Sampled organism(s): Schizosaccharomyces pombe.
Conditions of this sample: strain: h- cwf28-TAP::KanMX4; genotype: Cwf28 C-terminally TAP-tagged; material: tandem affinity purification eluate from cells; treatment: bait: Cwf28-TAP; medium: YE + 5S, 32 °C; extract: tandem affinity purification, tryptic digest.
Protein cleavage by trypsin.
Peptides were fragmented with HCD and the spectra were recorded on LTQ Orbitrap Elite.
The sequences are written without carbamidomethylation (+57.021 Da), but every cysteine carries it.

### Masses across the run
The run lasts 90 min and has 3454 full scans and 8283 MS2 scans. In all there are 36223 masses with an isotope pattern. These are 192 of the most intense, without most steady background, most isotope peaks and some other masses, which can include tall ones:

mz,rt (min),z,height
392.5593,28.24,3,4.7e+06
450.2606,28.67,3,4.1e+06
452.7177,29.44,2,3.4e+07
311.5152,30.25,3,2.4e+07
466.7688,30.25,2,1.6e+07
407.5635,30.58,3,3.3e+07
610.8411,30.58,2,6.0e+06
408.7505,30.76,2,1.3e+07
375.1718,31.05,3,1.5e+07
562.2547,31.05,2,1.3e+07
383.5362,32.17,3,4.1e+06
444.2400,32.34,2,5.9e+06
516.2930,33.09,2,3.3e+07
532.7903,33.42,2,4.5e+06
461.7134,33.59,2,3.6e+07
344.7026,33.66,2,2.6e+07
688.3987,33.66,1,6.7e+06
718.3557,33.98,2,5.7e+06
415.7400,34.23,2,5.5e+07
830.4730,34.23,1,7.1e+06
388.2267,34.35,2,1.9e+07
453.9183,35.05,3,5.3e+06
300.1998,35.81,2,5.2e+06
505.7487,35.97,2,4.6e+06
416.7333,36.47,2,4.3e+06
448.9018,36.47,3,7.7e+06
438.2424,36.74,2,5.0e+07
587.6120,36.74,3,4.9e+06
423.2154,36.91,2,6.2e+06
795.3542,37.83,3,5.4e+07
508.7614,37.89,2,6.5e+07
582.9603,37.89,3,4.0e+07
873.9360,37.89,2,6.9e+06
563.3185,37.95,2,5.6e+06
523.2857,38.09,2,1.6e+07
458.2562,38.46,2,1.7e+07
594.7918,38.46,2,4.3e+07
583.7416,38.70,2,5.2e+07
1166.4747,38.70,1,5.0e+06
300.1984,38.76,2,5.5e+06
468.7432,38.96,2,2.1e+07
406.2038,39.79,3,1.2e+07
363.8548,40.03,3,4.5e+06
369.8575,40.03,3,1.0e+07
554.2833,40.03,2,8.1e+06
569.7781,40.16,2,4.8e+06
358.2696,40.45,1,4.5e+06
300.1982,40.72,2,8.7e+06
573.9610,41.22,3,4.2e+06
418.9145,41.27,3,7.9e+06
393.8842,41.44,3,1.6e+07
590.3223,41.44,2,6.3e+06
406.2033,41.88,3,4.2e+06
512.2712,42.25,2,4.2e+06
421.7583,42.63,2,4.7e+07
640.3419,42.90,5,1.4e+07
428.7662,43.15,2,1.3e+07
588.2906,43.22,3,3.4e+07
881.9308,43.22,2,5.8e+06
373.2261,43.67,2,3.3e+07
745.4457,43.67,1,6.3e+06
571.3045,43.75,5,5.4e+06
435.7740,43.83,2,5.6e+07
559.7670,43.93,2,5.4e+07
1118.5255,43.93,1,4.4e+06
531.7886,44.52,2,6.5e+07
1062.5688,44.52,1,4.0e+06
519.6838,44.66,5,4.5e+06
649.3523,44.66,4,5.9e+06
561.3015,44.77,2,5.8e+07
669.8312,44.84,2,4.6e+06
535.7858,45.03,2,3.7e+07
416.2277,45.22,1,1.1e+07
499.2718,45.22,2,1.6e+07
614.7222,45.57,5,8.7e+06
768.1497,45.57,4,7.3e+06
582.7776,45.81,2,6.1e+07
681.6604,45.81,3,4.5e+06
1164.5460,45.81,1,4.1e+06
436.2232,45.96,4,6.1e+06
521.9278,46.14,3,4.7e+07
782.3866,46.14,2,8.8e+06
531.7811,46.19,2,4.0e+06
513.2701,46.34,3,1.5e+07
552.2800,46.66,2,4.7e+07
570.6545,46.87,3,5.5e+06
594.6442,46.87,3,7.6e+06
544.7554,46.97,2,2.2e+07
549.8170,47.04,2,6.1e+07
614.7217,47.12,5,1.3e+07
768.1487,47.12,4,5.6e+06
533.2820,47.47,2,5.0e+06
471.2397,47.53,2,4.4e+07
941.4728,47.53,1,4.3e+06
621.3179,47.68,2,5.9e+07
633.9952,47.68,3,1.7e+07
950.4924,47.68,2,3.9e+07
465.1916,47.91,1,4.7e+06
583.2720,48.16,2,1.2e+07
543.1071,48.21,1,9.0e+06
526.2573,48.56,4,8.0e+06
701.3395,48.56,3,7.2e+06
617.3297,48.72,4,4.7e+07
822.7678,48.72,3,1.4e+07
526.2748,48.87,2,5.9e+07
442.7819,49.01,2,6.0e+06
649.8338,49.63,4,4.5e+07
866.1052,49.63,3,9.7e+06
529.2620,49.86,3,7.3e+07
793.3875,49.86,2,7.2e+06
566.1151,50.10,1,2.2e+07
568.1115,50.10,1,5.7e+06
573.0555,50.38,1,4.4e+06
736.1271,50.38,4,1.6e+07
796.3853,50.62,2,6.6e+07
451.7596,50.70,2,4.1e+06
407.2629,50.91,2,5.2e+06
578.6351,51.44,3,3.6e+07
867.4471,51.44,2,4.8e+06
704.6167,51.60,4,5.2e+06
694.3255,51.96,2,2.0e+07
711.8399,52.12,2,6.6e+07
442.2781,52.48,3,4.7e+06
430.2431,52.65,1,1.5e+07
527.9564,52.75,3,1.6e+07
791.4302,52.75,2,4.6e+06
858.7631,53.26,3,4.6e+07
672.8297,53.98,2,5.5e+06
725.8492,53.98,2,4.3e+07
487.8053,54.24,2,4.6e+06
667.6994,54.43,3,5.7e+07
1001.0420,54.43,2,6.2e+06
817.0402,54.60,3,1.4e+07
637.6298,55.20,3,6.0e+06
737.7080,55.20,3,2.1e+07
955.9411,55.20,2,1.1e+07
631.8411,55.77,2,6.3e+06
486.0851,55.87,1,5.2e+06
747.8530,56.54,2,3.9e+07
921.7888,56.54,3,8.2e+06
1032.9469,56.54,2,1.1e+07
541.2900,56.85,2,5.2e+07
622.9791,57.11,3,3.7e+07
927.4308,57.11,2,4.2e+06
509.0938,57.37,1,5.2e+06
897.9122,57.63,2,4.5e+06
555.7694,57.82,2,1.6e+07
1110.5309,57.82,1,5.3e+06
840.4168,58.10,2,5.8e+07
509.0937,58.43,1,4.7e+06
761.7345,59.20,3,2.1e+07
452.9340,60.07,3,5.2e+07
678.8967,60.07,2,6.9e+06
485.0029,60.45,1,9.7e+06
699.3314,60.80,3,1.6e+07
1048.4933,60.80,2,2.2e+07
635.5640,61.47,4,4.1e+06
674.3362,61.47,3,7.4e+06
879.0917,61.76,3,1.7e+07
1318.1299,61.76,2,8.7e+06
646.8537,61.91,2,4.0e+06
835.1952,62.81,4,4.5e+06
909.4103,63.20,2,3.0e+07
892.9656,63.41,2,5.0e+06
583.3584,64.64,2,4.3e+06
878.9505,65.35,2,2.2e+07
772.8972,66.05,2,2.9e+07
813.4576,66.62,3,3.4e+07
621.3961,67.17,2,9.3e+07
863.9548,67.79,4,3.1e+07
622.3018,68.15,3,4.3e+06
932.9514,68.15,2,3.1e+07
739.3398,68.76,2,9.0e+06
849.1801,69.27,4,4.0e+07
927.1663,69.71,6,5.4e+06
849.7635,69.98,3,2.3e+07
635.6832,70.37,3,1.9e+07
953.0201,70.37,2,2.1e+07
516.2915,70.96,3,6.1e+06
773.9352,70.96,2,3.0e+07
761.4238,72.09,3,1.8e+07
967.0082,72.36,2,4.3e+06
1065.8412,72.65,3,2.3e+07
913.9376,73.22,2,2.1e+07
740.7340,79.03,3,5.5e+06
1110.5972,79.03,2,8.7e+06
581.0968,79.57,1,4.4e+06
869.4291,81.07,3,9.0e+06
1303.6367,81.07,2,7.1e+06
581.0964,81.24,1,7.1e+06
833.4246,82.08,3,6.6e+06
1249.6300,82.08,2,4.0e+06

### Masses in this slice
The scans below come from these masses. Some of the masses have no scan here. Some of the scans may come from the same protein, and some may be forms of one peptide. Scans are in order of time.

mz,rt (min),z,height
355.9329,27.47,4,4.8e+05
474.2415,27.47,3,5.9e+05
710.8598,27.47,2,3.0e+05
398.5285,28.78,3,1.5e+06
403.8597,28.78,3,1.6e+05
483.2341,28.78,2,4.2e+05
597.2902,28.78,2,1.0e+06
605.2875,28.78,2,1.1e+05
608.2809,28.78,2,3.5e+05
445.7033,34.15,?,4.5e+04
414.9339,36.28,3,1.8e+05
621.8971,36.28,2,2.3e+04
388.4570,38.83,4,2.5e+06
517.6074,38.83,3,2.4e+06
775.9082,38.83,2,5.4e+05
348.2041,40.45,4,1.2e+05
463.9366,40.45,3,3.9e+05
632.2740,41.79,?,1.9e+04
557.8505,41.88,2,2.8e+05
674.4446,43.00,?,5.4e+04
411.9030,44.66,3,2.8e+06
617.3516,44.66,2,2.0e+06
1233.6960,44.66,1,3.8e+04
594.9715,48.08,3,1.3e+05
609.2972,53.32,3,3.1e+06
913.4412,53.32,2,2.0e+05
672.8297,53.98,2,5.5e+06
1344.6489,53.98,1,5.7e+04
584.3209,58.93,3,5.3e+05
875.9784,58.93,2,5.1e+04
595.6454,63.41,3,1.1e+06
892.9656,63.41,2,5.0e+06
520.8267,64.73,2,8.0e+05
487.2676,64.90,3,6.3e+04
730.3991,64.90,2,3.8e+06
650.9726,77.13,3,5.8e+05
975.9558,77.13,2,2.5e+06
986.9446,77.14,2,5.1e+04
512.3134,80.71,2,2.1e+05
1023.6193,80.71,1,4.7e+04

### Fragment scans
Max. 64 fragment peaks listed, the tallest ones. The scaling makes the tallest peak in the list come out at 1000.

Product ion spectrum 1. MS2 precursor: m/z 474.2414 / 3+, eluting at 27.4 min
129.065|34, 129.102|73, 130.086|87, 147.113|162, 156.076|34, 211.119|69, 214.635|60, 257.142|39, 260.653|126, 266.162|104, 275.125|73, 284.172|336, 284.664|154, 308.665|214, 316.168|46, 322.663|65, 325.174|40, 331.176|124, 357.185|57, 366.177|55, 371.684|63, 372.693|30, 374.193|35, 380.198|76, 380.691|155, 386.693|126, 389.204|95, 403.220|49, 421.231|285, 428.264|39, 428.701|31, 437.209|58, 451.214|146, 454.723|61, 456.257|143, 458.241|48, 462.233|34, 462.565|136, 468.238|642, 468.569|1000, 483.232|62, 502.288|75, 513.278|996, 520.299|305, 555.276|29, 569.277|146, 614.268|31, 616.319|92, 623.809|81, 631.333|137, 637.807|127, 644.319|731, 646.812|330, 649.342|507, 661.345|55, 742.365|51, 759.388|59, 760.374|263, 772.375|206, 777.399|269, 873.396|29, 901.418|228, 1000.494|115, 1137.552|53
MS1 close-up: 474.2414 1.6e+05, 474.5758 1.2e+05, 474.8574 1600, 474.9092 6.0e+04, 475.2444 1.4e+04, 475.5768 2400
Best hit: AREVGMQEVHHK [99%]
Annotated peaks: precursor-NH3^3 = 468.569, b5 = 513.278, b6 = 644.319, precursor-H2O^3 = 468.238, y5 = 649.342, y2 = 284.172, y4 = 520.299, y3 = 421.231, y6 = 777.399, y6-NH3 = 760.374, b8 = 901.418, b7 = 772.375, y1 = 147.113, y6-NH3^2 = 380.691, b8^2 = 451.214, b10^2 = 569.277, b4 = 456.257, y5-H2O = 631.333, b11^2 = 637.807, y4^2 = 260.653, b7^2 = 386.693, b9 = 1000.494, y2-H2O = 266.162, y6^2 = 389.204, a6 = 616.319, y1-NH3 = 130.086, y6-H2O^2 = 380.198, y4-H2O = 502.288, y1-H2O = 129.102, int(HH) = 275.125, y3^2 = 211.119, b6^2 = 322.663, y8^2 = 483.232, y7^2 = 454.723, y6-H2O = 759.388, b3 = 357.185, int(EVH) = 366.177, b10 = 1137.552, y3-H2O = 403.220, y5-H2O^2 = 316.168, y5^2 = 325.174, b5^2 = 257.142, a4 = 428.264, int(VHH) = 374.193

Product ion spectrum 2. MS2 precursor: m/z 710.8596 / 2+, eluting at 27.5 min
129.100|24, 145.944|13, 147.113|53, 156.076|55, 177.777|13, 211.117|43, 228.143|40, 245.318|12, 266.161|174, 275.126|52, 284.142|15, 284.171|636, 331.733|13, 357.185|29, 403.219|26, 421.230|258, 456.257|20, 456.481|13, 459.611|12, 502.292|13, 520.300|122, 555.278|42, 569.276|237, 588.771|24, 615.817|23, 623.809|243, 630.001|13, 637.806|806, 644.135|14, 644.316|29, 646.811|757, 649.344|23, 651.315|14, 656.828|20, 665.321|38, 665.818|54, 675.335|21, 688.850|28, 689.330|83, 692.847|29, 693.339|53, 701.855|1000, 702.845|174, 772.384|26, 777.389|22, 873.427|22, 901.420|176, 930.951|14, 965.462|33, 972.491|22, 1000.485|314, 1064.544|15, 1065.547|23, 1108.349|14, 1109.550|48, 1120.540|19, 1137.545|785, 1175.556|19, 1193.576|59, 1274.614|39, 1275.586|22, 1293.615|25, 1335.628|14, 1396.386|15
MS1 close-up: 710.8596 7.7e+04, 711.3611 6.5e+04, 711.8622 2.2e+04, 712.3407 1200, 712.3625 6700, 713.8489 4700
Same neutral mass as scan 1, at another charge and at about the same time. The peaks in common include that scan's b10^2, b11^2, y1, y2, y3, y4, y5 and y6.
Best hit: AREVGMQEVHHK [99%]
Annotated peaks: precursor-H2O^2 = 701.855, b11^2 = 637.806, b10 = 1137.545, y2 = 284.171, b9 = 1000.485, y3 = 421.230, b10^2 = 569.276, b8 = 901.420, y2-H2O = 266.161, y4 = 520.300, y10 = 1193.576, y1 = 147.113, int(HH) = 275.126, a10 = 1109.550, b2-NH3 = 211.117, b2 = 228.143, b11 = 1274.614, y8 = 965.462, b3 = 357.185, b6 = 644.316, b7 = 772.384, y3-H2O = 403.219, y10-NH3^2 = 588.771, y5 = 649.344, a9 = 972.491, a8 = 873.427, y6 = 777.389, y11^2 = 675.335, b4 = 456.257, y10-H2O = 1175.556, b10-NH3 = 1120.540, y9 = 1064.544, y4-H2O = 502.292

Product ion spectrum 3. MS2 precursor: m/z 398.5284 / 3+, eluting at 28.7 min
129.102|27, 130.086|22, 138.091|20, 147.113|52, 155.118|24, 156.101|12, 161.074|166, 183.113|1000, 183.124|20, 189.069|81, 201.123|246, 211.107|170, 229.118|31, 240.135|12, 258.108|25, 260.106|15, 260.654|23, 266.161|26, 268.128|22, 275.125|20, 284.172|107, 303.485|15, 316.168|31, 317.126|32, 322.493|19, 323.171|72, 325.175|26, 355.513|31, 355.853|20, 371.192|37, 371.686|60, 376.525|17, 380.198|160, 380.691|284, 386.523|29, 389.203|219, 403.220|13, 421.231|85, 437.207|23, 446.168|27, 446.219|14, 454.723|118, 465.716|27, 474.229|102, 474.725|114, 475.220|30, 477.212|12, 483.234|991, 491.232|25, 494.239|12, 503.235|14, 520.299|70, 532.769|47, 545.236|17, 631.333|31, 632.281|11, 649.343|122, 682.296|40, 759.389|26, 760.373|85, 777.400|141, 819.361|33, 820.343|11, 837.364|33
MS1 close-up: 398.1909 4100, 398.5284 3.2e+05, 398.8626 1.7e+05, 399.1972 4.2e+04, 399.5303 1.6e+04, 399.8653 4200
Relative to scan 1, the neutral mass is about 227.14 Da lighter. The peaks in common include that scan's y4, y4^2, y5, y5^2, y6, y6^2, y7^2 and y8^2. Shifted by that mass: scan 1's b4 to 229.118 (b2 here), b7 to 545.236 (b5 here).
Best hit: EVGMQEVHHK [99%]
Annotated peaks: y8^2 = 483.234, y6-NH3^2 = 380.691, a2 = 201.123, y6^2 = 389.203, b2-H2O = 211.107, int(GM-CO) = 161.074, y6-H2O^2 = 380.198, y6 = 777.400, y5 = 649.343, y7^2 = 454.723, y8-NH3^2 = 474.725, y2 = 284.172, y8-H2O^2 = 474.229, y6-NH3 = 760.373, y3 = 421.231, int(GM) = 189.069, y4 = 520.299, y1 = 147.113, y9^2 = 532.769, int(GMQ) = 317.126, y9^3 = 355.513, y5-H2O^2 = 316.168, b2 = 229.118, y5-H2O = 631.333, int(GMQE) = 446.168, y1-H2O = 129.102, y5^2 = 325.175, y2-H2O = 266.161, y6-H2O = 759.389, int(QE) = 258.108, y4^2 = 260.654, y1-NH3 = 130.086, b3-H2O = 268.128, int(HH) = 275.125, y8^3 = 322.493, b5 = 545.236, y7^3 = 303.485, int(MQ) = 260.106, int(EVHH) = 503.235, y3-H2O = 403.220, int(QEVH) = 494.239

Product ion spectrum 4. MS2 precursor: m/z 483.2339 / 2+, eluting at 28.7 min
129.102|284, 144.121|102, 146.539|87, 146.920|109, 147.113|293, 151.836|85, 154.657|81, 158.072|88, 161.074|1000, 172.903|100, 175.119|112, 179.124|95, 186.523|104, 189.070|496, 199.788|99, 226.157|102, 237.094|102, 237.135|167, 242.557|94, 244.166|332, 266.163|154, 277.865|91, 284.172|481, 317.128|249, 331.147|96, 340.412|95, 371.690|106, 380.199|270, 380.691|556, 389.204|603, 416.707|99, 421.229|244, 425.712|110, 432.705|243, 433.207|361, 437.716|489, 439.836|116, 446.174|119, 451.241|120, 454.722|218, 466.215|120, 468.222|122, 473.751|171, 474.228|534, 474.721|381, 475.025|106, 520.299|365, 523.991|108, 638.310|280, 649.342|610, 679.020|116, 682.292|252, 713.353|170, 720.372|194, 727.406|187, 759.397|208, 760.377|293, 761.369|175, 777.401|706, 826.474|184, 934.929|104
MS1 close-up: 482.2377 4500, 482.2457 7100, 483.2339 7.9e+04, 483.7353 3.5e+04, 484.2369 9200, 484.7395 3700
Relative to scan 3, this peptide measures about 228.11 Da lighter. The two peak together, so the shorter may have broken off the longer in the ion source. Recurring here: scan 3's y1, y2, y3, y4, y5, y6, y6^2 and y7^2. Moved by the same mass: that scan's b5 to 317.128 (b3 here).
Best hit: GMQEVHHK [99%]
Annotated peaks: a2 = 161.074, y6 = 777.401, y5 = 649.342, y6^2 = 389.204, y6-NH3^2 = 380.691, precursor-H2O^2 = 474.228, b2 = 189.070, y2 = 284.172, precursor-NH3^2 = 474.721, y4 = 520.299, y6-NH3 = 760.377, y1 = 147.113, y1-H2O = 129.102, y6-H2O^2 = 380.199, b6 = 682.292, b3 = 317.128, y3 = 421.229, y7^2 = 454.722, y6-H2O = 759.397, int(VH) = 237.135, y2-H2O = 266.163, b4 = 446.174

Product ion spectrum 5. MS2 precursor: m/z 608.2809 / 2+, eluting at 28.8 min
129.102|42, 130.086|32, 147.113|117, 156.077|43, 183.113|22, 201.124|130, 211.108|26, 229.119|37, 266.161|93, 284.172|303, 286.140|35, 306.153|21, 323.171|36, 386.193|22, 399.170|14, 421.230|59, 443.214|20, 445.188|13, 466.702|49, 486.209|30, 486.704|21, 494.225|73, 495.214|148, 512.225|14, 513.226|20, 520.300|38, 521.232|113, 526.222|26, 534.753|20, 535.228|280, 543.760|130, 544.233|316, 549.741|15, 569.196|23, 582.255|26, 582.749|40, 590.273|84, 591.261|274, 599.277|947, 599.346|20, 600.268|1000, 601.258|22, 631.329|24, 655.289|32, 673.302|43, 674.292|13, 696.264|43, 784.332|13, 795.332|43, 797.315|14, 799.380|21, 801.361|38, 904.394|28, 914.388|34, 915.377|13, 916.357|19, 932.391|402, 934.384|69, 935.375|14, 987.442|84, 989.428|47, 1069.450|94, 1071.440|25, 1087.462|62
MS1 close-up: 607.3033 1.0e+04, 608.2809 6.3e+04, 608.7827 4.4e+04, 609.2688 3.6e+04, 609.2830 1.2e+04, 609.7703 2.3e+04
Compared with scan 3, the neutral mass is about 21.98 Da heavier. Shared peaks include scan 3's b2, y1, y2, y3 and y4. Shifted by that mass, divided by the ion's charge: scan 3's y6 to 799.380, y8^2 to 494.225, y9^2 to 543.760.
Best hit: EVGMQEVHHK + a sodium ion in place of a proton (+21.982 Da) (site open) [90%]
Annotated peaks: precursor-H2O^2 = 599.277, b8 = 932.391, y2 = 284.172, b9^2 = 535.228, y9^2 = 543.760, a2 = 201.124, y1 = 147.113, b9 = 1069.450, y2-H2O = 266.161, y8 = 987.442, y8^2 = 494.225, y3 = 421.230, b8^2 = 466.702, b7 = 795.332, b6 = 696.264, y1-H2O = 129.102, y4 = 520.300, b2 = 229.119, b3 = 286.140, b8-H2O = 914.388, y1-NH3 = 130.086, a8 = 904.394, b2-H2O = 211.108, b9-H2O^2 = 526.222, y6 = 799.380, y9-H2O^2 = 534.753, b4-H2O = 399.170

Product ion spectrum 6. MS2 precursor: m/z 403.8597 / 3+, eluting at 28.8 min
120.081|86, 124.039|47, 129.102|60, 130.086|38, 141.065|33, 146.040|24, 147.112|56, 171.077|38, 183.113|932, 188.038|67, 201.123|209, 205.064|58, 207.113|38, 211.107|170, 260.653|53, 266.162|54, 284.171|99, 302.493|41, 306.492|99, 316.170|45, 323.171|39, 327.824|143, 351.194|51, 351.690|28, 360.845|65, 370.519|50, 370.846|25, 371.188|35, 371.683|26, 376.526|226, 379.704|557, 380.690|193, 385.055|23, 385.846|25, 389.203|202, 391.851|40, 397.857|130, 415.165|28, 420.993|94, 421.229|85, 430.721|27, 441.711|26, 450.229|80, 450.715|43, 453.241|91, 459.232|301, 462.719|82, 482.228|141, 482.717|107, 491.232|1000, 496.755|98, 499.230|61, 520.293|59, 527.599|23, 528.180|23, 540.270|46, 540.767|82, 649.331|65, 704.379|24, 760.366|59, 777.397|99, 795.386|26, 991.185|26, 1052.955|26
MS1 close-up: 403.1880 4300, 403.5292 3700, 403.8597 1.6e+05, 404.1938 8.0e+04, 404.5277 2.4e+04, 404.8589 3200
Compared with scan 3, this peptide measures about 15.99 Da heavier. The peaks in common include that scan's y1, y2, y3, y4, y4^2, y5, y6 and y6^2. Moved by the same mass, divided by the ion's charge: scan 3's y7^2 to 462.719, y8^2 to 491.232, y8^3 to 327.824, y9^2 to 540.767, y9^3 to 360.845.
Best hit: EVGM[Oxidation]QEVHHK [99%]
Annotated peaks: y8^2 = 491.232, y8-CH4SO^2 = 459.232, a2 = 201.123, y6^2 = 389.203, y6-NH3^2 = 380.690, b2-H2O = 211.107, y8^3 = 327.824, y8-H2O^2 = 482.228, precursor-H2O^3 = 397.857, y8-NH3^2 = 482.717, y6 = 777.397, y2 = 284.171, y3 = 421.229, y9^2 = 540.767, y7^2 = 462.719, y9^3 = 360.845, y5 = 649.331, y1-H2O = 129.102, y4 = 520.293, y6-NH3 = 760.366, int(GM[Oxidation]) = 205.064, y1 = 147.112, y2-H2O = 266.162, y4^2 = 260.653, y5-H2O^2 = 316.170, y1-NH3 = 130.086, b4-H2O = 415.165, y7-CH4SO^2 = 430.721

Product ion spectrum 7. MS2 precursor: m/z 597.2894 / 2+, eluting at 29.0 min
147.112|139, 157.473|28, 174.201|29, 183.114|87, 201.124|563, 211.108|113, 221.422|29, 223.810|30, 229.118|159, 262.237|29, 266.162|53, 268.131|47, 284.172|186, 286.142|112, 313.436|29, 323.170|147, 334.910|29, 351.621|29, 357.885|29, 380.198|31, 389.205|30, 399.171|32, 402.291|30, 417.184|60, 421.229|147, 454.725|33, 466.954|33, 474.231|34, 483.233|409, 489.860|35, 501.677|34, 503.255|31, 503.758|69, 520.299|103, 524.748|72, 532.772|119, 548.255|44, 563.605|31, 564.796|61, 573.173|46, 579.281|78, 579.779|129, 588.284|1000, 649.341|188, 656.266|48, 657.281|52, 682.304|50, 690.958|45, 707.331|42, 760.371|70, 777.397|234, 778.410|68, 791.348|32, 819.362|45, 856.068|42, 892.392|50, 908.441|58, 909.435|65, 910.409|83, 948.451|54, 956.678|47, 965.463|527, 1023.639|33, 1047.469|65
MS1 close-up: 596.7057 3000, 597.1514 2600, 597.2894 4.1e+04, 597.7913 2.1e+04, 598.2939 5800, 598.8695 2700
Same neutral mass as scan 3, in a different charge state and at about the same time. Shared peaks include that scan's y3, y4, y5, y6, y6^2, y7^2, y8^2 and y9^2.
Best hit: EVGMQEVHHK [99%]
Annotated peaks: precursor-H2O^2 = 588.284, a2 = 201.124, y8 = 965.463, y8^2 = 483.233, y6 = 777.397, y5 = 649.341, y2 = 284.172, b2 = 229.118, y3 = 421.229, y1 = 147.112, y9^2 = 532.772, b2-H2O = 211.108, b3 = 286.142, y4 = 520.299, b8 = 910.409, y6-NH3 = 760.371, b9 = 1047.469, b4 = 417.184, y7 = 908.441, y2-H2O = 266.162, b8-H2O = 892.392, b6-H2O = 656.266, b3-H2O = 268.131, y8-H2O^2 = 474.231, y7^2 = 454.725, b4-H2O = 399.171, y6-H2O^2 = 380.198, y6^2 = 389.205

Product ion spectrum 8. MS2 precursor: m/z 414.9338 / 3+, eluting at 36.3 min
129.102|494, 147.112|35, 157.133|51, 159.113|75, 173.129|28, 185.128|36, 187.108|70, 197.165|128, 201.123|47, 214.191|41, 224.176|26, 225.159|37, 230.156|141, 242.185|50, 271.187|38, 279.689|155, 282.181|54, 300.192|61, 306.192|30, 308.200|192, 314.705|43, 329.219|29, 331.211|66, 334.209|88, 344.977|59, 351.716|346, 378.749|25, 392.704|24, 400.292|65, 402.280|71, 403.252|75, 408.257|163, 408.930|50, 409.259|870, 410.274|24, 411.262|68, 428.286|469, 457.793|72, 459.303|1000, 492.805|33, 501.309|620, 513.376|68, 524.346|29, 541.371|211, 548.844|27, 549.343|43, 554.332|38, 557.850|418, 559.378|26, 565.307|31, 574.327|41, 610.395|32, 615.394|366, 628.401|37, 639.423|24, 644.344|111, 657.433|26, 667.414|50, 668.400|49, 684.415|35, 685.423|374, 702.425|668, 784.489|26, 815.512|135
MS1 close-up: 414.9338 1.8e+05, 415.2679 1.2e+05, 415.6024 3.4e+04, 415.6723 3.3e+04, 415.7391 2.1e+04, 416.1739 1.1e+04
Best hit: KISVISGVGVRK [99%]
Annotated peaks: y4 = 459.303, precursor-NH3^3 = 409.259, y7 = 702.425, y10^2 = 501.309, y1-H2O = 129.102, b4 = 428.286, y11^2 = 557.850, b7 = 685.423, y6 = 615.394, y7^2 = 351.716, b5 = 541.371, y6^2 = 308.200, y8^2 = 408.257, y5^2 = 279.689, y4^2 = 230.156, y8 = 815.512, b7-H2O^2 = 334.209, int(SV-CO) = 159.113, y9^2 = 457.793, y3 = 402.280, int(SV) = 187.108, a5 = 513.376, b4-NH3 = 411.262, a4 = 400.292, int(ISV) = 300.192, int(ISV-H2O) = 282.181, b2 = 242.185, precursor-H2O^3 = 408.930, b7-H2O = 667.414, b7-NH3 = 668.400, int(IS) = 201.123, b6^2 = 314.705, a2 = 214.191, b5^2 = 271.187, b2-NH3 = 225.159, b6 = 628.401, y1 = 147.112, y7-H2O = 684.415, b6-H2O = 610.395, b6-NH3^2 = 306.192, b5-NH3 = 524.346, b3 = 329.219, int(IS-CO) = 173.129, b11^2 = 548.844, b8 = 784.489, a7 = 657.433, b2-H2O = 224.176, b4-H2O = 410.274

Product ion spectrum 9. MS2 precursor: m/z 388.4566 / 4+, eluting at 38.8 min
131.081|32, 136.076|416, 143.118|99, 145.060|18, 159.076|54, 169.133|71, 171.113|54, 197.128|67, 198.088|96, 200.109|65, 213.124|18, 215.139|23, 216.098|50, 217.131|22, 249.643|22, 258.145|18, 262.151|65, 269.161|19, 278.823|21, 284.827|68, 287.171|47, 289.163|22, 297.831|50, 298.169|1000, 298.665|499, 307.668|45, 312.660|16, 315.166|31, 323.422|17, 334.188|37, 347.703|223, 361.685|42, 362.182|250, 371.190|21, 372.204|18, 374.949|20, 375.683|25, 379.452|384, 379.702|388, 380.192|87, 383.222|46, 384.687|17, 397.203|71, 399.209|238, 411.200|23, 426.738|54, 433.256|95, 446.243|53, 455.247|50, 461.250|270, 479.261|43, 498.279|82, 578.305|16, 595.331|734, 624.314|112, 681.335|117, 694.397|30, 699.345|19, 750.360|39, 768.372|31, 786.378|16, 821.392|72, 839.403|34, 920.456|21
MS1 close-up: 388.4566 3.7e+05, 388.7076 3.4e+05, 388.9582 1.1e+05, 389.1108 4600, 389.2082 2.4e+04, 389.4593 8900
Best hit: ELHVYGSAVPVHSR [99%]
Annotated peaks: y5^2 = 298.169, y5 = 595.331, imm(Y) = 136.076, b4-H2O = 461.250, b3-H2O = 362.182, y3 = 399.209, y6^2 = 347.703, b6-H2O = 681.335, b5-H2O = 624.314, int(AV-CO) = 143.118, int(GSA-H2O) = 198.088, int(VPVH) = 433.256, b3 = 380.192, y4 = 498.279, int(VP-CO) = 169.133, y8^3 = 284.827, int(VP) = 197.128, y3^2 = 200.109, y2 = 262.151, y8^2 = 426.738, int(AV) = 171.113, int(SA) = 159.076, y9-H2O^2 = 446.243, int(GSA) = 216.098, y9^2 = 455.247, y7^2 = 383.222, b4 = 479.261, int(PVH) = 334.188, b8-H2O = 839.403, int(SA-CO) = 131.081, b7-H2O = 768.372, int(GSAV) = 315.166, y6 = 694.397, a2 = 215.139, y4^2 = 249.643, y5-H2O^2 = 289.163, b6 = 699.345, int(GS) = 145.060, int(SAV) = 258.145, b7-H2O^2 = 384.687, b7 = 786.378, b5-H2O^2 = 312.660, y5-NH3 = 578.305

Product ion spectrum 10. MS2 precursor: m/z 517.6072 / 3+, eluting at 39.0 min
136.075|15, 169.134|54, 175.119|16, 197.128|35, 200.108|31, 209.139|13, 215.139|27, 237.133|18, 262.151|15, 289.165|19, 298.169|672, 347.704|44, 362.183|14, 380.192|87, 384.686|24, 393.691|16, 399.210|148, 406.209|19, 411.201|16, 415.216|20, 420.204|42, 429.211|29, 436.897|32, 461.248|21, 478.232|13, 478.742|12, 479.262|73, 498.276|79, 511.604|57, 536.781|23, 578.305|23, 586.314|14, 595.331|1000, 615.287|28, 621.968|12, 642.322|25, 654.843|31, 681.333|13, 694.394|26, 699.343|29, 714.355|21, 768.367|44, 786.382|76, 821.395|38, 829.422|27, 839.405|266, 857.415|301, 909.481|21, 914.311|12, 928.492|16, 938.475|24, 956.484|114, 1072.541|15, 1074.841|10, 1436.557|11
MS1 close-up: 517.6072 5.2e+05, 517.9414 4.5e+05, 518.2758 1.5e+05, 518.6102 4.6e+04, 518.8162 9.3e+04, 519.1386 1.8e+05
The same neutral mass as scan 9, at another charge and at about the same time. The peaks in common include scan 9's y2, y3, y3^2, y4, y5, y5^2, y6 and y6^2.
Best hit: ELHVYGSAVPVHSR [99%]
Annotated peaks: y5 = 595.331, y5^2 = 298.169, b8 = 857.415, b8-H2O = 839.405, y3 = 399.210, b9 = 956.484, b3 = 380.192, y4 = 498.276, b7 = 786.382, b4 = 479.262, precursor-H2O^3 = 511.604, int(VP-CO) = 169.134, b7-H2O = 768.367, y6^2 = 347.704, b8-H2O^2 = 420.204, int(VP) = 197.128, y12^3 = 436.897, y12^2 = 654.843, y3^2 = 200.108, b8^2 = 429.211, b6 = 699.343, a2 = 215.139, a8 = 829.422, y6 = 694.394, b5 = 642.322, b9-H2O = 938.475, b7-H2O^2 = 384.686, y10^2 = 536.781, y5-NH3 = 578.305, y9 = 909.481, b4-H2O = 461.248, y5-H2O^2 = 289.165, int(HV) = 237.133, y1 = 175.119, b7^2 = 393.691, a9 = 928.492, y10 = 1072.541, imm(Y) = 136.075, y2 = 262.151, b3-H2O = 362.183, y11^2 = 586.314, int(HV-CO) = 209.139, b6-H2O = 681.333, b9^2 = 478.742

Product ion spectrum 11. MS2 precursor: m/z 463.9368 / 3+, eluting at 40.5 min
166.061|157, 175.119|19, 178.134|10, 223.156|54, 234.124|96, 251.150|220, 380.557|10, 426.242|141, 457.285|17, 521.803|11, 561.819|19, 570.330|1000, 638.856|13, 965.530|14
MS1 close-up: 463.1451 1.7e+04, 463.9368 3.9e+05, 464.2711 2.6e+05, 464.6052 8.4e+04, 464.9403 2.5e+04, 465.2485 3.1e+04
Best hit: IHPEQVELLRR [99%]
Annotated peaks: y9^2 = 570.330, b2 = 251.150, y10^3 = 426.242, a2 = 223.156, y1 = 175.119, y9-NH3^2 = 561.819, y7^2 = 457.285, y10^2 = 638.856, y8^2 = 521.803, y9^3 = 380.557

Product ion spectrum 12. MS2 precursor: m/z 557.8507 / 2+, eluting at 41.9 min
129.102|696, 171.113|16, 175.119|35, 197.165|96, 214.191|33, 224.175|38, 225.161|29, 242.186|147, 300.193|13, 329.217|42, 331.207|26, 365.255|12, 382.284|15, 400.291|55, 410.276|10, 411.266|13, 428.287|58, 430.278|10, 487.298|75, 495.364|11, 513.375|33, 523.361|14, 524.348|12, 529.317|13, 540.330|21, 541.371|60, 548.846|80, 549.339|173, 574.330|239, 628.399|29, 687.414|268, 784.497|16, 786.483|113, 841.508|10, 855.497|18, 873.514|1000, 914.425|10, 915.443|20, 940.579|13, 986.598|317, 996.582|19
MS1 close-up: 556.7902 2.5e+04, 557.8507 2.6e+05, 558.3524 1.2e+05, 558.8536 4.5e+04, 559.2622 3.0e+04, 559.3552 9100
Compared with scan 8, the neutral mass is about 128.09 Da lighter. Recurring here: scan 8's b2, b3, b4, b5, b6 and b8. Moved by the same mass: scan 8's y4 to 331.207 (y3 here), y6 to 487.298 (y5 here), y7 to 574.330 (y6 here), y8 to 687.414 (y7 here).
Best hit: KISVISGVGVR [99%]
Annotated peaks: y9 = 873.514, y10 = 986.598, y7 = 687.414, y6 = 574.330, precursor-NH3^2 = 549.339, b2 = 242.186, y8 = 786.483, precursor-H2O^2 = 548.846, y5 = 487.298, b5 = 541.371, b4 = 428.287, a4 = 400.291, b3 = 329.217, b2-H2O = 224.175, y1 = 175.119, a5 = 513.375, a2 = 214.191, b6 = 628.399, b2-NH3 = 225.161, y3 = 331.207, y9-H2O = 855.497, b8 = 784.497, b5-H2O = 523.361, b10 = 940.579, int(ISV) = 300.193, b5-NH3 = 524.348, b9 = 841.508, b4-H2O = 410.276, y4 = 430.278

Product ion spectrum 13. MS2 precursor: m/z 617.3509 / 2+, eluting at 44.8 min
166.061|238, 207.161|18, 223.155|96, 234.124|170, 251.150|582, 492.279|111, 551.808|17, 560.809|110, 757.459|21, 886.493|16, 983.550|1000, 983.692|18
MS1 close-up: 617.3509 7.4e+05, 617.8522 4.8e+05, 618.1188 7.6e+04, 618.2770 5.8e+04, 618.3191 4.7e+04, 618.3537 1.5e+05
Relative to scan 11, this peptide measures about 156.10 Da lighter. The peaks in common include that scan's b2. Moved by the same mass, divided by the ion's charge: that scan's y9^2 to 492.279 (y8^2 here), y10^2 to 560.809 (y9^2 here).
Best hit: IHPEQVELLR [90%]
Annotated peaks: y8 = 983.550, b2 = 251.150, y8^2 = 492.279, y9^2 = 560.809, a2 = 223.155, y6 = 757.459, y9-H2O^2 = 551.808, y7 = 886.493

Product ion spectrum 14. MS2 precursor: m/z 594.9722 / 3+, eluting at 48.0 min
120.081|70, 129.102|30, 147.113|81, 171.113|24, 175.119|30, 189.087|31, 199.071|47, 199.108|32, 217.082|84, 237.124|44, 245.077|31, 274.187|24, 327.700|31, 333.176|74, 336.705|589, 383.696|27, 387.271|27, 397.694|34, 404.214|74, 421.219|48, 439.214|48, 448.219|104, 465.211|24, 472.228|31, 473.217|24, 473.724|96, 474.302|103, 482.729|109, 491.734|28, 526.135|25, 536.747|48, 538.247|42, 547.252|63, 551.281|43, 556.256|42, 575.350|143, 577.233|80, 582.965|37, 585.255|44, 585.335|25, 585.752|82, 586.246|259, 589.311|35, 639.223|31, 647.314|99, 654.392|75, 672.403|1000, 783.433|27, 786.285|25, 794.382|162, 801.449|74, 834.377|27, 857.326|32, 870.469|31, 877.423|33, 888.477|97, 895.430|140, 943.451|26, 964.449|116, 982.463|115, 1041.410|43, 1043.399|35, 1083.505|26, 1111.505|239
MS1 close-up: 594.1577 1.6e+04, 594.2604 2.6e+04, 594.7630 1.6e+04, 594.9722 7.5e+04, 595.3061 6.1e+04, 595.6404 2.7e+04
Best hit: TYRPEFTSQ[Deamidated]PTSLVR [99%]
Annotated peaks: y6 = 672.403, y6^2 = 336.705, b9 = 1111.505, b6 = 794.382, y5 = 575.350, b7 = 895.430, b8-H2O = 964.449, b8 = 982.463, b8-H2O^2 = 482.729, b7^2 = 448.219, y4 = 474.302, b5 = 647.314, y8 = 888.477, int(SQ[Deamidated]) = 217.082, y6-H2O = 654.392, y7 = 801.449, imm(F) = 120.081, b9-H2O^2 = 547.252, b7-H2O^2 = 439.214, b3 = 421.219, int(SQ[Deamidated]-H2O) = 199.071, a2 = 237.124, b9^2 = 556.256, b6^2 = 397.694, b7-H2O = 877.423, int(PT) = 199.108, y6-H2O^2 = 327.700, y8-H2O = 870.469, int(TS) = 189.087, y1 = 175.119, b8^2 = 491.734, y3 = 387.271, y7-H2O = 783.433, a9 = 1083.505, y2 = 274.187, int(PT-CO) = 171.113

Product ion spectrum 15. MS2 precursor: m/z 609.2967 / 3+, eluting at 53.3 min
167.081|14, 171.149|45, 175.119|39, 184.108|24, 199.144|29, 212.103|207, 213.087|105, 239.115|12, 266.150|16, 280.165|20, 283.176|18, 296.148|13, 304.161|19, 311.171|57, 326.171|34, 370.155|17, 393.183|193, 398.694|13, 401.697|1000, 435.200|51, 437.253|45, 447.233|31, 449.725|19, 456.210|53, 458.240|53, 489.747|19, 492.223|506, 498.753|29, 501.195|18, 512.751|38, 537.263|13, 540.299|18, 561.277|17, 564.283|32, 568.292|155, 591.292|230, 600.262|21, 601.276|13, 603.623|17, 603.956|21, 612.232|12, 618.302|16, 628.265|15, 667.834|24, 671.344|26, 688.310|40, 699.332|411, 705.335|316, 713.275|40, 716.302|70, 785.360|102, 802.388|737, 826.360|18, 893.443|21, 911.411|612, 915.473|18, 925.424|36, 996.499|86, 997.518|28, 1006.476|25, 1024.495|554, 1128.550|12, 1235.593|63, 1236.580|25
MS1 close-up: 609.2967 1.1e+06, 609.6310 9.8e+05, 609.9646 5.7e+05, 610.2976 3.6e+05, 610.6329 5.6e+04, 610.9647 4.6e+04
Best hit: VVTHMMPDLPNVGMER [99%]
Annotated peaks: y7^2 = 401.697, y7 = 802.388, b8 = 911.411, b9 = 1024.495, y4 = 492.223, b6 = 699.332, y6 = 705.335, y5 = 591.292, int(PN) = 212.103, y7-NH3^2 = 393.183, b5 = 568.292, int(PD) = 213.087, y7-NH3 = 785.360, a9 = 996.499, b11 = 1235.593, int(PNV) = 311.171, b8^2 = 456.210, y8^2 = 458.240, y3 = 435.200, b4 = 437.253, a2 = 171.149, y6-NH3 = 688.310, y1 = 175.119, b9^2 = 512.751, int(PDL) = 326.171, y10^2 = 564.283, b2 = 199.144, b9-H2O = 1006.476, int(PN-CO) = 184.108, b12^2 = 667.834, precursor-NH3^3 M+1 = 603.956, y2 = 304.161, y8-NH3^2 = 449.725, a5 = 540.299, int(THMM) = 501.195, y8 = 915.473, precursor-NH3^3 = 603.623, int(THM) = 370.155, b10^2 = 561.277, b11^2 = 618.302, int(PDLPN) = 537.263, b7^2 = 398.694, y5^2 = 296.148, int(TH) = 239.115

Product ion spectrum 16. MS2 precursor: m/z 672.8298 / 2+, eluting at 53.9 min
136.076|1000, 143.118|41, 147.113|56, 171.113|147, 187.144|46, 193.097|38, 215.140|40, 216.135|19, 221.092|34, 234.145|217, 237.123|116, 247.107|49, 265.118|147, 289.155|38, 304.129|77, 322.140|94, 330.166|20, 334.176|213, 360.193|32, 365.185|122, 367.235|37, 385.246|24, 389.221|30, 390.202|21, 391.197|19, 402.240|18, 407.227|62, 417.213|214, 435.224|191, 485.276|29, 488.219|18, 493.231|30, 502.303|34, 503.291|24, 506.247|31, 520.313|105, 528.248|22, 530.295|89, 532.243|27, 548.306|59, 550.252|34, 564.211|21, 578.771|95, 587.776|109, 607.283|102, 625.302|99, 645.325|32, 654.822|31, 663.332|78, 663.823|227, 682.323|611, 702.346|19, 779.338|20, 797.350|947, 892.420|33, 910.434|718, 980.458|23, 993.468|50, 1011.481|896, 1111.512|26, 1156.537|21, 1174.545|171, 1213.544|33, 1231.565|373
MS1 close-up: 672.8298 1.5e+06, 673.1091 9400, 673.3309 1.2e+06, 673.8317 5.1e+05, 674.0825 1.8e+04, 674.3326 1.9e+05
Best hit: LGYTLDGPYMSK [99%]
Annotated peaks: imm(Y) = 136.076, y7 = 797.350, y9 = 1011.481, y8 = 910.434, y6 = 682.323, y11 = 1231.565, precursor-H2O^2 = 663.823, y2 = 234.145, b4-H2O = 417.213, b3 = 334.176, b4 = 435.224, y10 = 1174.545, int(YT) = 265.118, b2 = 171.113, y3 = 365.185, int(YT-CO) = 237.123, y10^2 = 587.776, a5 = 520.313, y5 = 625.302, y10-H2O^2 = 578.771, int(GYT) = 322.140, b5-H2O = 530.295, b6 = 663.332, int(GYT-H2O) = 304.129, a4 = 407.227, b5 = 548.306, y1 = 147.113, y9-H2O = 993.468, int(YT-H2O) = 247.107, int(TL-CO) = 187.144, a2 = 143.118, int(TL) = 215.140, int(GY-CO) = 193.097, int(GY) = 221.092, y8-H2O = 892.420, b6-H2O = 645.325, y9^2 = 506.247, int(YTLD) = 493.231, b10 = 1111.512, y4 = 528.248, y10-H2O = 1156.537, int(TLD) = 330.166, y7-H2O = 779.338, b7-H2O = 702.346, y2-H2O = 216.135

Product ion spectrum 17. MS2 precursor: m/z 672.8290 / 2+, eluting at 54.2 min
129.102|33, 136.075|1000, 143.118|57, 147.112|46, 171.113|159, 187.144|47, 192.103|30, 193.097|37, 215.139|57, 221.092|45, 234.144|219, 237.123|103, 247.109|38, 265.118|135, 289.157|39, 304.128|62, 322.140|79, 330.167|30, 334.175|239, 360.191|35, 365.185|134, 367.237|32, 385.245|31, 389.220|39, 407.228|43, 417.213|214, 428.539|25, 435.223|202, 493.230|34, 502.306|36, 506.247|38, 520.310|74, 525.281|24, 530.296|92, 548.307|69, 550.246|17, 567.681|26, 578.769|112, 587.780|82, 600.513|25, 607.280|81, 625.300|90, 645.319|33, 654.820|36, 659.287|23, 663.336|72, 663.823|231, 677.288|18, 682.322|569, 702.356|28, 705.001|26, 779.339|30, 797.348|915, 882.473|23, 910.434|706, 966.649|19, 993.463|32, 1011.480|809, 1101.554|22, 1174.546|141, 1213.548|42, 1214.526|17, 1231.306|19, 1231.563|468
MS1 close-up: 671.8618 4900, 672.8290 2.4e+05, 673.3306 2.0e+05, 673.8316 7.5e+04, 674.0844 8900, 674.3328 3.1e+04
The same precursor as scan 16 and at about the same time. Shared peaks include scan 16's y6, y7, y8, y9, y9^2, y10, y10^2 and y11.
Best hit: LGYTLDGPYMSK [99%]
Annotated peaks: imm(Y) = 136.075, y7 = 797.348, y9 = 1011.480, y8 = 910.434, y6 = 682.322, y11 = 1231.563, b3 = 334.175, precursor-H2O^2 = 663.823, y2 = 234.144, b4-H2O = 417.213, b4 = 435.223, b2 = 171.113, y10 = 1174.546, int(YT) = 265.118, y3 = 365.185, y10-H2O^2 = 578.769, int(YT-CO) = 237.123, b5-H2O = 530.296, y5 = 625.300, y10^2 = 587.780, int(GYT) = 322.140, a5 = 520.310, b6 = 663.336, b5 = 548.307, int(GYT-H2O) = 304.128, a2 = 143.118, int(TL) = 215.139, int(TL-CO) = 187.144, y1 = 147.112, int(GY) = 221.092, a4 = 407.228, y11-H2O = 1213.548, int(YT-H2O) = 247.109, y9^2 = 506.247, int(GY-CO) = 193.097, int(YTLD) = 493.230, b6-H2O = 645.319, y1-H2O = 129.102, y9-H2O = 993.463, y7-H2O = 779.339, int(TLD) = 330.167

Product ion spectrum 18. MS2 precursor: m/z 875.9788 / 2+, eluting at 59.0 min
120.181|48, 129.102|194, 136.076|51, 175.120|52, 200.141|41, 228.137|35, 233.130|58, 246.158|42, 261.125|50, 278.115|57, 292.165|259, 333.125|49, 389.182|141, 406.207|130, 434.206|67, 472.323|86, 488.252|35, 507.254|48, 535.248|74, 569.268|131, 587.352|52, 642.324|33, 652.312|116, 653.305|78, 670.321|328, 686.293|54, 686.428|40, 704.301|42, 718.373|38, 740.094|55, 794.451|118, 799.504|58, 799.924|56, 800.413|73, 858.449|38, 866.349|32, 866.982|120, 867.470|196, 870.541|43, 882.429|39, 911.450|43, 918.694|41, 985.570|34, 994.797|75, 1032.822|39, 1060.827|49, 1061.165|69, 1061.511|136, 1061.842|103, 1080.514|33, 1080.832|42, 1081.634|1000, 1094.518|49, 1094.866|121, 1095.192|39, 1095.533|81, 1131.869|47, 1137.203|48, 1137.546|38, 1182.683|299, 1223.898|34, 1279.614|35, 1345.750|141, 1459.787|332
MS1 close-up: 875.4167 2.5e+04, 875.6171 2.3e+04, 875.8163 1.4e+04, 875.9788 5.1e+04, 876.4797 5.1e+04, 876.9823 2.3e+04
Best hit: YKNYTPNALVDLIAR [99%]
Annotated peaks: y10 = 1081.634, y13 = 1459.787, b5 = 670.321, y11 = 1182.683, b2 = 292.165, precursor-NH3^2 = 867.470, b3-NH3 = 389.182, y12 = 1345.750, b4 = 569.268, b3 = 406.207, precursor-H2O^2 = 866.982, y14^2 = 794.451, b5-H2O = 652.312, y4 = 472.323, y7 = 799.504, int(NY) = 278.115, y1 = 175.120, y5 = 587.352, imm(Y) = 136.076, int(KNYT) = 507.254, y8 = 870.541, y2 = 246.158, y6 = 686.428, b11 = 1279.614, a5 = 642.324

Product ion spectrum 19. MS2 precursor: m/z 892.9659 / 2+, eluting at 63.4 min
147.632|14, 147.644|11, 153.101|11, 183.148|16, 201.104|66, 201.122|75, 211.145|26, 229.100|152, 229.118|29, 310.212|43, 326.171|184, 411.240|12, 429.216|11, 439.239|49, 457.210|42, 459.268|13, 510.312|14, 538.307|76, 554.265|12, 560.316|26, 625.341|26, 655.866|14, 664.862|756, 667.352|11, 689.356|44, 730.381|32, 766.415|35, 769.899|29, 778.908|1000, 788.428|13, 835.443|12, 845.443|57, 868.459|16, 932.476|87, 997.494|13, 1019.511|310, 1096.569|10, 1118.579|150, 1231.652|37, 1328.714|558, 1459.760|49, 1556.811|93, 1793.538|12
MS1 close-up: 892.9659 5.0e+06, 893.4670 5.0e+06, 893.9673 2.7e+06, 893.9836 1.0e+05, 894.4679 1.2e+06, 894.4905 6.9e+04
Best hit: DIPMPLVSSGVETGNLR [99%]
Annotated peaks: y15^2 = 778.908, y13^2 = 664.862, y13 = 1328.714, y10 = 1019.511, b3 = 326.171, int(PM) = 229.100, y11 = 1118.579, y15 = 1556.811, y9 = 932.476, int(PMPLV) = 538.307, a2 = 201.122, int(PM-CO) = 201.104, y8 = 845.443, int(IPMP) = 439.239, y14 = 1459.760, y6 = 689.356, int(PLV) = 310.212, b4 = 457.210, y12 = 1231.652, b7 = 766.415, y14^2 = 730.381, b2 = 229.118, y15-H2O^2 = 769.899, int(IP) = 211.145, y5 = 560.316, int(PMPLVS) = 625.341, int(IP-CO) = 183.148, b10 = 997.494, y4 = 459.268, y7 = 788.428, y16^2 = 835.443, b5 = 554.265, b6 = 667.352, a4 = 429.216, b11 = 1096.569

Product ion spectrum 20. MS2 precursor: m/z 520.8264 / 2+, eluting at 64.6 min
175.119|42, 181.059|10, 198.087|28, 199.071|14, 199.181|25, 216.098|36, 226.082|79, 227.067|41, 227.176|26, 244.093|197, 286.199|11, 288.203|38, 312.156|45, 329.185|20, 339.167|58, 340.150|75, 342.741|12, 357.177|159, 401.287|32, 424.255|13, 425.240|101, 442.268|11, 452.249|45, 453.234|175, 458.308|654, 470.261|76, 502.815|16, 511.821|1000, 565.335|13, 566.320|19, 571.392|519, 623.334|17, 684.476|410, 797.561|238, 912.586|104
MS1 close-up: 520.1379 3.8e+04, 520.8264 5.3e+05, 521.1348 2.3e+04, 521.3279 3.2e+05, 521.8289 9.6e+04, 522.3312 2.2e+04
Best hit: QDILIGLLR [99%]
Annotated peaks: precursor-H2O^2 = 511.821, y4 = 458.308, y5 = 571.392, y6 = 684.476, y7 = 797.561, b2 = 244.093, b4-NH3 = 453.234, b3 = 357.177, y8 = 912.586, b2-H2O = 226.082, b4 = 470.261, b3-NH3 = 340.150, b3-H2O = 339.167, b4-H2O = 452.249, y1 = 175.119, b2-NH3 = 227.067, y2 = 288.203, a2 = 216.098, y3 = 401.287, int(IL) = 227.176, int(IL-CO) = 199.181, a3 = 329.185, b5-NH3 = 566.320, b6-NH3 = 623.334, b5-H2O = 565.335, y6^2 = 342.741, y5^2 = 286.199, a4 = 442.268

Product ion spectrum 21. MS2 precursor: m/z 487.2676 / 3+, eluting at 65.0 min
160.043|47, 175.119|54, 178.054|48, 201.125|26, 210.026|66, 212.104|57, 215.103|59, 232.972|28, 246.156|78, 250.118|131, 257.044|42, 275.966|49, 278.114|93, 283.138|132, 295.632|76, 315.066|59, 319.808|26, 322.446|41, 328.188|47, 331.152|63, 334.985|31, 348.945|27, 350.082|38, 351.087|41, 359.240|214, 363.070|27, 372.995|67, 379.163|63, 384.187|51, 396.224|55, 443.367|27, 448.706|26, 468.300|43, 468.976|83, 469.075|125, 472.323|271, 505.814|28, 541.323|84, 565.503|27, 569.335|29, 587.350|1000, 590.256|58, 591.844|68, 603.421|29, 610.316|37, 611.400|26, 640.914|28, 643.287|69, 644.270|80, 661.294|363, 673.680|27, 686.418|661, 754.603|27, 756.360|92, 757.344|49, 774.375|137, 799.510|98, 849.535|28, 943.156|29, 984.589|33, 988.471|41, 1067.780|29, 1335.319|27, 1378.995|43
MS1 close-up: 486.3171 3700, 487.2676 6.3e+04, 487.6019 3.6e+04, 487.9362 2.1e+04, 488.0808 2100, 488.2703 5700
Relative to scan 18, this peptide measures about 291.16 Da lighter. The peaks in common include that scan's y1, y2, y4, y5, y6 and y7. Shifted by that mass: that scan's b4 to 278.114 (b2 here), b5 to 379.163 (b3 here), b11 to 988.471 (b9 here).
Best hit: NYTPNALVDLIAR [99%]
Annotated peaks: y5 = 587.350, y6 = 686.418, b6 = 661.294, y4 = 472.323, y3 = 359.240, b7 = 774.375, int(PNA) = 283.138, a2 = 250.118, y7 = 799.510, b2 = 278.114, b7-H2O = 756.360, y10^2 = 541.323, b6-NH3 = 644.270, y2 = 246.156, b6-H2O = 643.287, y11^2 = 591.844, b3 = 379.163, int(VD) = 215.103, b5 = 590.256, int(PN) = 212.104, int(PNAL) = 396.224, y1 = 175.119, int(TPNA) = 384.187, b7-NH3 = 757.344, int(LVD) = 328.188, b9 = 988.471, int(PNALVD) = 610.316, y9 = 984.589, y5-H2O = 569.335

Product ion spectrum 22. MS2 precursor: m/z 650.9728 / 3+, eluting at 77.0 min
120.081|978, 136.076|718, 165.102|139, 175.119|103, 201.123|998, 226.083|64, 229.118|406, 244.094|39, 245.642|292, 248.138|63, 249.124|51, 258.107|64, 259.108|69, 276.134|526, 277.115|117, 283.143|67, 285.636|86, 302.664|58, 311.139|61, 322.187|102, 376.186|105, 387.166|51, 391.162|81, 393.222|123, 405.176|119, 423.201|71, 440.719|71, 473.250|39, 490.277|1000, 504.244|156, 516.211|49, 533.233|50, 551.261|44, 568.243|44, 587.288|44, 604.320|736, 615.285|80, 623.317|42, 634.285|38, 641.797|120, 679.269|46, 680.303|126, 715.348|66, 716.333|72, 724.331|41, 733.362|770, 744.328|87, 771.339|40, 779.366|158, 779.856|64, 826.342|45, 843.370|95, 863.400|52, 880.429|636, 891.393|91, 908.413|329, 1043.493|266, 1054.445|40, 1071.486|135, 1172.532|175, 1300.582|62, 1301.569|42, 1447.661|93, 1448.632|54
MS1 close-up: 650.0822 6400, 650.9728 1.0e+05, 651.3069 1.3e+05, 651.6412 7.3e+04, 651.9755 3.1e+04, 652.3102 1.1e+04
Best hit: DIFQFQEYFENPAFR [99%]
Annotated peaks: y4 = 490.277, a2 = 201.123, imm(F) = 120.081, y6 = 733.362, y5 = 604.320, imm(Y) = 136.076, y7 = 880.429, int(FQ) = 276.134, b2 = 229.118, b7 = 908.413, y4^2 = 245.642, y8 = 1043.493, y9 = 1172.532, b6 = 779.366, b4 = 504.244, b8 = 1071.486, y3 = 393.222, y10-H2O^2 = 641.797, int(FQE) = 405.176, int(FE) = 277.115, b3 = 376.186, y1 = 175.119, y2 = 322.187, y11 = 1447.661, b7-NH3 = 891.393, int(FEN) = 391.162, y6-NH3 = 716.333, int(FQF) = 423.201, y7^2 = 440.719, int(FE-H2O) = 259.108, int(YF-CO) = 283.143, y6-H2O = 715.348, int(QE) = 258.107, int(EN-H2O) = 226.083, y12-NH3^2 = 779.856, int(FQ-CO) = 248.138, y10 = 1300.582, int(YF) = 311.139, y5^2 = 302.664, y7-NH3 = 863.400, int(FQE-H2O) = 387.166, int(FE-CO) = 249.124, int(QFQE) = 533.233, int(FQEY) = 568.243, y5-NH3 = 587.288, int(FQFQ) = 551.261, y11^2 = 724.331, b8-NH3 = 1054.445, y4-NH3 = 473.250, int(EN) = 244.094, b5-NH3 = 634.285

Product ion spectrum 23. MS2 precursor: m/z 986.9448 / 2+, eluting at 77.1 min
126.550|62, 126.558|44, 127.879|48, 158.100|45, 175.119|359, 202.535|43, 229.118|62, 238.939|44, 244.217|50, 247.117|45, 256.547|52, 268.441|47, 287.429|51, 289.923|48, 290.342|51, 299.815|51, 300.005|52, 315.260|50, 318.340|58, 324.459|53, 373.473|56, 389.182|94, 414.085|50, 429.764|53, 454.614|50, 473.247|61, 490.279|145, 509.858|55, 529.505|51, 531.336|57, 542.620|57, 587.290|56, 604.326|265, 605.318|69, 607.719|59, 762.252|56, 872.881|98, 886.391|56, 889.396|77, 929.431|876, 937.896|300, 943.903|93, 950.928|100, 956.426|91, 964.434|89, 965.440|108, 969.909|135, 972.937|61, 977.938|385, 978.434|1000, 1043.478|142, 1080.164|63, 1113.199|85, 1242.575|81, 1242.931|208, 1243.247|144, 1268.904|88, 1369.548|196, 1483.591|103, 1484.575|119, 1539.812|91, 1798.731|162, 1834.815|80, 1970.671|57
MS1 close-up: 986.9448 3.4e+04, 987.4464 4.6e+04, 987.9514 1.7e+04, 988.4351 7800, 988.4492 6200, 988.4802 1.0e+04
Best hit: DIFQFQEYFENPAFR, carrying a sodium ion in place of a proton (+21.982 Da) at an undetermined site [25%]
Annotated peaks: precursor-NH3^2 = 978.434, y14^2 = 929.431, precursor-H2O^2 = 977.938, y1 = 175.119, y5 = 604.326, b10 = 1369.548, y4 = 490.279, y8 = 1043.478, b11 = 1483.591, y13^2 = 872.881, b2 = 229.118, y4-NH3 = 473.247, y5-NH3 = 587.290

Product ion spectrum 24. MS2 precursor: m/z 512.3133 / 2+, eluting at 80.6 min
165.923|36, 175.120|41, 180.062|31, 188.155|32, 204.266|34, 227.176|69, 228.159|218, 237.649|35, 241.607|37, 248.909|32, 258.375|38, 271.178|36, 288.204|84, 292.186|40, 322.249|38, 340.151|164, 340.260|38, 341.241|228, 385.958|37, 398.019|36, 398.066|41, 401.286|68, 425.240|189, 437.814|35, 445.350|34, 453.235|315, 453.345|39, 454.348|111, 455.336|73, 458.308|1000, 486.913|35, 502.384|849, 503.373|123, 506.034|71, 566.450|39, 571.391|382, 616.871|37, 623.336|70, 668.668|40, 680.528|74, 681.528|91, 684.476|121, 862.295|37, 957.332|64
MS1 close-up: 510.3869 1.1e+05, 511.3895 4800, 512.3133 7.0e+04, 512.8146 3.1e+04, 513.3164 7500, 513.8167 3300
Against scan 20, the neutral mass is about 17.03 Da lighter. The peaks in common include scan 20's y1, y2, y3, y4, y5 and y6. Shifted by that mass: scan 20's b3 to 340.151, b4 to 453.235.
Best hit: [Gln->pyro-Glu]-QDILIGLLR [99%]
Annotated peaks: y4 = 458.308, y5 = 571.391, b4 = 453.235, a4 = 425.240, b3 = 340.151, y6 = 684.476, y2 = 288.204, b6 = 623.336, int(IL) = 227.176, y3 = 401.286, y1 = 175.120, int(ILI) = 340.260, y2-NH3 = 271.178

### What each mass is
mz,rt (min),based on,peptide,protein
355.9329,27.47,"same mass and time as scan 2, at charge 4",AREVGMQEVHHK,elp3
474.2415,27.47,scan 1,AREVGMQEVHHK,elp3
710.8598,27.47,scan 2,AREVGMQEVHHK,elp3
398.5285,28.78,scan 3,EVGMQEVHHK,elp3
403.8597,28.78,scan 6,EVGM[Oxidation]QEVHHK,elp3
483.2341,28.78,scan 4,GMQEVHHK,elp3
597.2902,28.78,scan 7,EVGMQEVHHK,elp3
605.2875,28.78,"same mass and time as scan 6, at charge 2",EVGM[Oxidation]QEVHHK,elp3
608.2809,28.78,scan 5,EVGMQEVHHK with a sodium ion in place of a proton (+21.982 Da) (unlocalised),elp3
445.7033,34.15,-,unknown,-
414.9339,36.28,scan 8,KISVISGVGVRK,elp3
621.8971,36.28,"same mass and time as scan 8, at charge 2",KISVISGVGVRK,elp3
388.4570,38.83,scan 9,ELHVYGSAVPVHSR,elp3
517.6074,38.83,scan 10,ELHVYGSAVPVHSR,elp3
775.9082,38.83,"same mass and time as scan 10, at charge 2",ELHVYGSAVPVHSR,elp3
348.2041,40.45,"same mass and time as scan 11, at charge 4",IHPEQVELLRR,elp3
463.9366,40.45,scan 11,IHPEQVELLRR,elp3
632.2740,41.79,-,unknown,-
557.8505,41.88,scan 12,KISVISGVGVR,elp3
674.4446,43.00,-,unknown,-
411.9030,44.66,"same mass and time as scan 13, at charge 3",IHPEQVELLR,elp3
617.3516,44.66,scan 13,IHPEQVELLR,elp3
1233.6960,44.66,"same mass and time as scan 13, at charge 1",IHPEQVELLR,elp3
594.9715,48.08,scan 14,TYRPEFTSQ[Deamidated]PTSLVR,elp3
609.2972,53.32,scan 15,VVTHMMPDLPNVGMER,elp3
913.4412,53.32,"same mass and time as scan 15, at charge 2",VVTHMMPDLPNVGMER,elp3
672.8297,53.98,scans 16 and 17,LGYTLDGPYMSK,elp3
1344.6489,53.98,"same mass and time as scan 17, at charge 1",LGYTLDGPYMSK,elp3
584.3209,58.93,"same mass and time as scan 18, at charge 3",YKNYTPNALVDLIAR,elp3
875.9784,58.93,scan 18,YKNYTPNALVDLIAR,elp3
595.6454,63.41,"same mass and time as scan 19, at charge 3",DIPMPLVSSGVETGNLR,elp3
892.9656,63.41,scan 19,DIPMPLVSSGVETGNLR,elp3
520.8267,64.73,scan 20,QDILIGLLR,elp3
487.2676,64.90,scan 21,NYTPNALVDLIAR,elp3
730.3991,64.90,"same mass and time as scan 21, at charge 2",NYTPNALVDLIAR,elp3
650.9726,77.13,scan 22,DIFQFQEYFENPAFR,elp3
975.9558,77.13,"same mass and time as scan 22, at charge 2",DIFQFQEYFENPAFR,elp3
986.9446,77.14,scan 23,DIFQFQEYFENPAFR with a sodium ion in place of a proton (+21.982 Da); the site is not settled (only a guess),"elp3, if the peptide is right"
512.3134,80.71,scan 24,[Gln->pyro-Glu]-QDILIGLLR,elp3
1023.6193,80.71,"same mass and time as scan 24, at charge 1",[Gln->pyro-Glu]-QDILIGLLR,elp3

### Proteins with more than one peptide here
- Scans 1, 2, 3, 4, 5, 6, 7, 8, 9, 10, 11, 12, 13, 14, 15, 16, 17, 18, 19, 20, 21, 22 and 24: 16 peptides of Elongator complex protein 3 (elp3, O14023). These scans cover residues 278-308, 334-348, 365-381, 400-422, 441-449, 457-485, 515-526 and 531-542 of its 544 residues. Scan 23 may belong here too.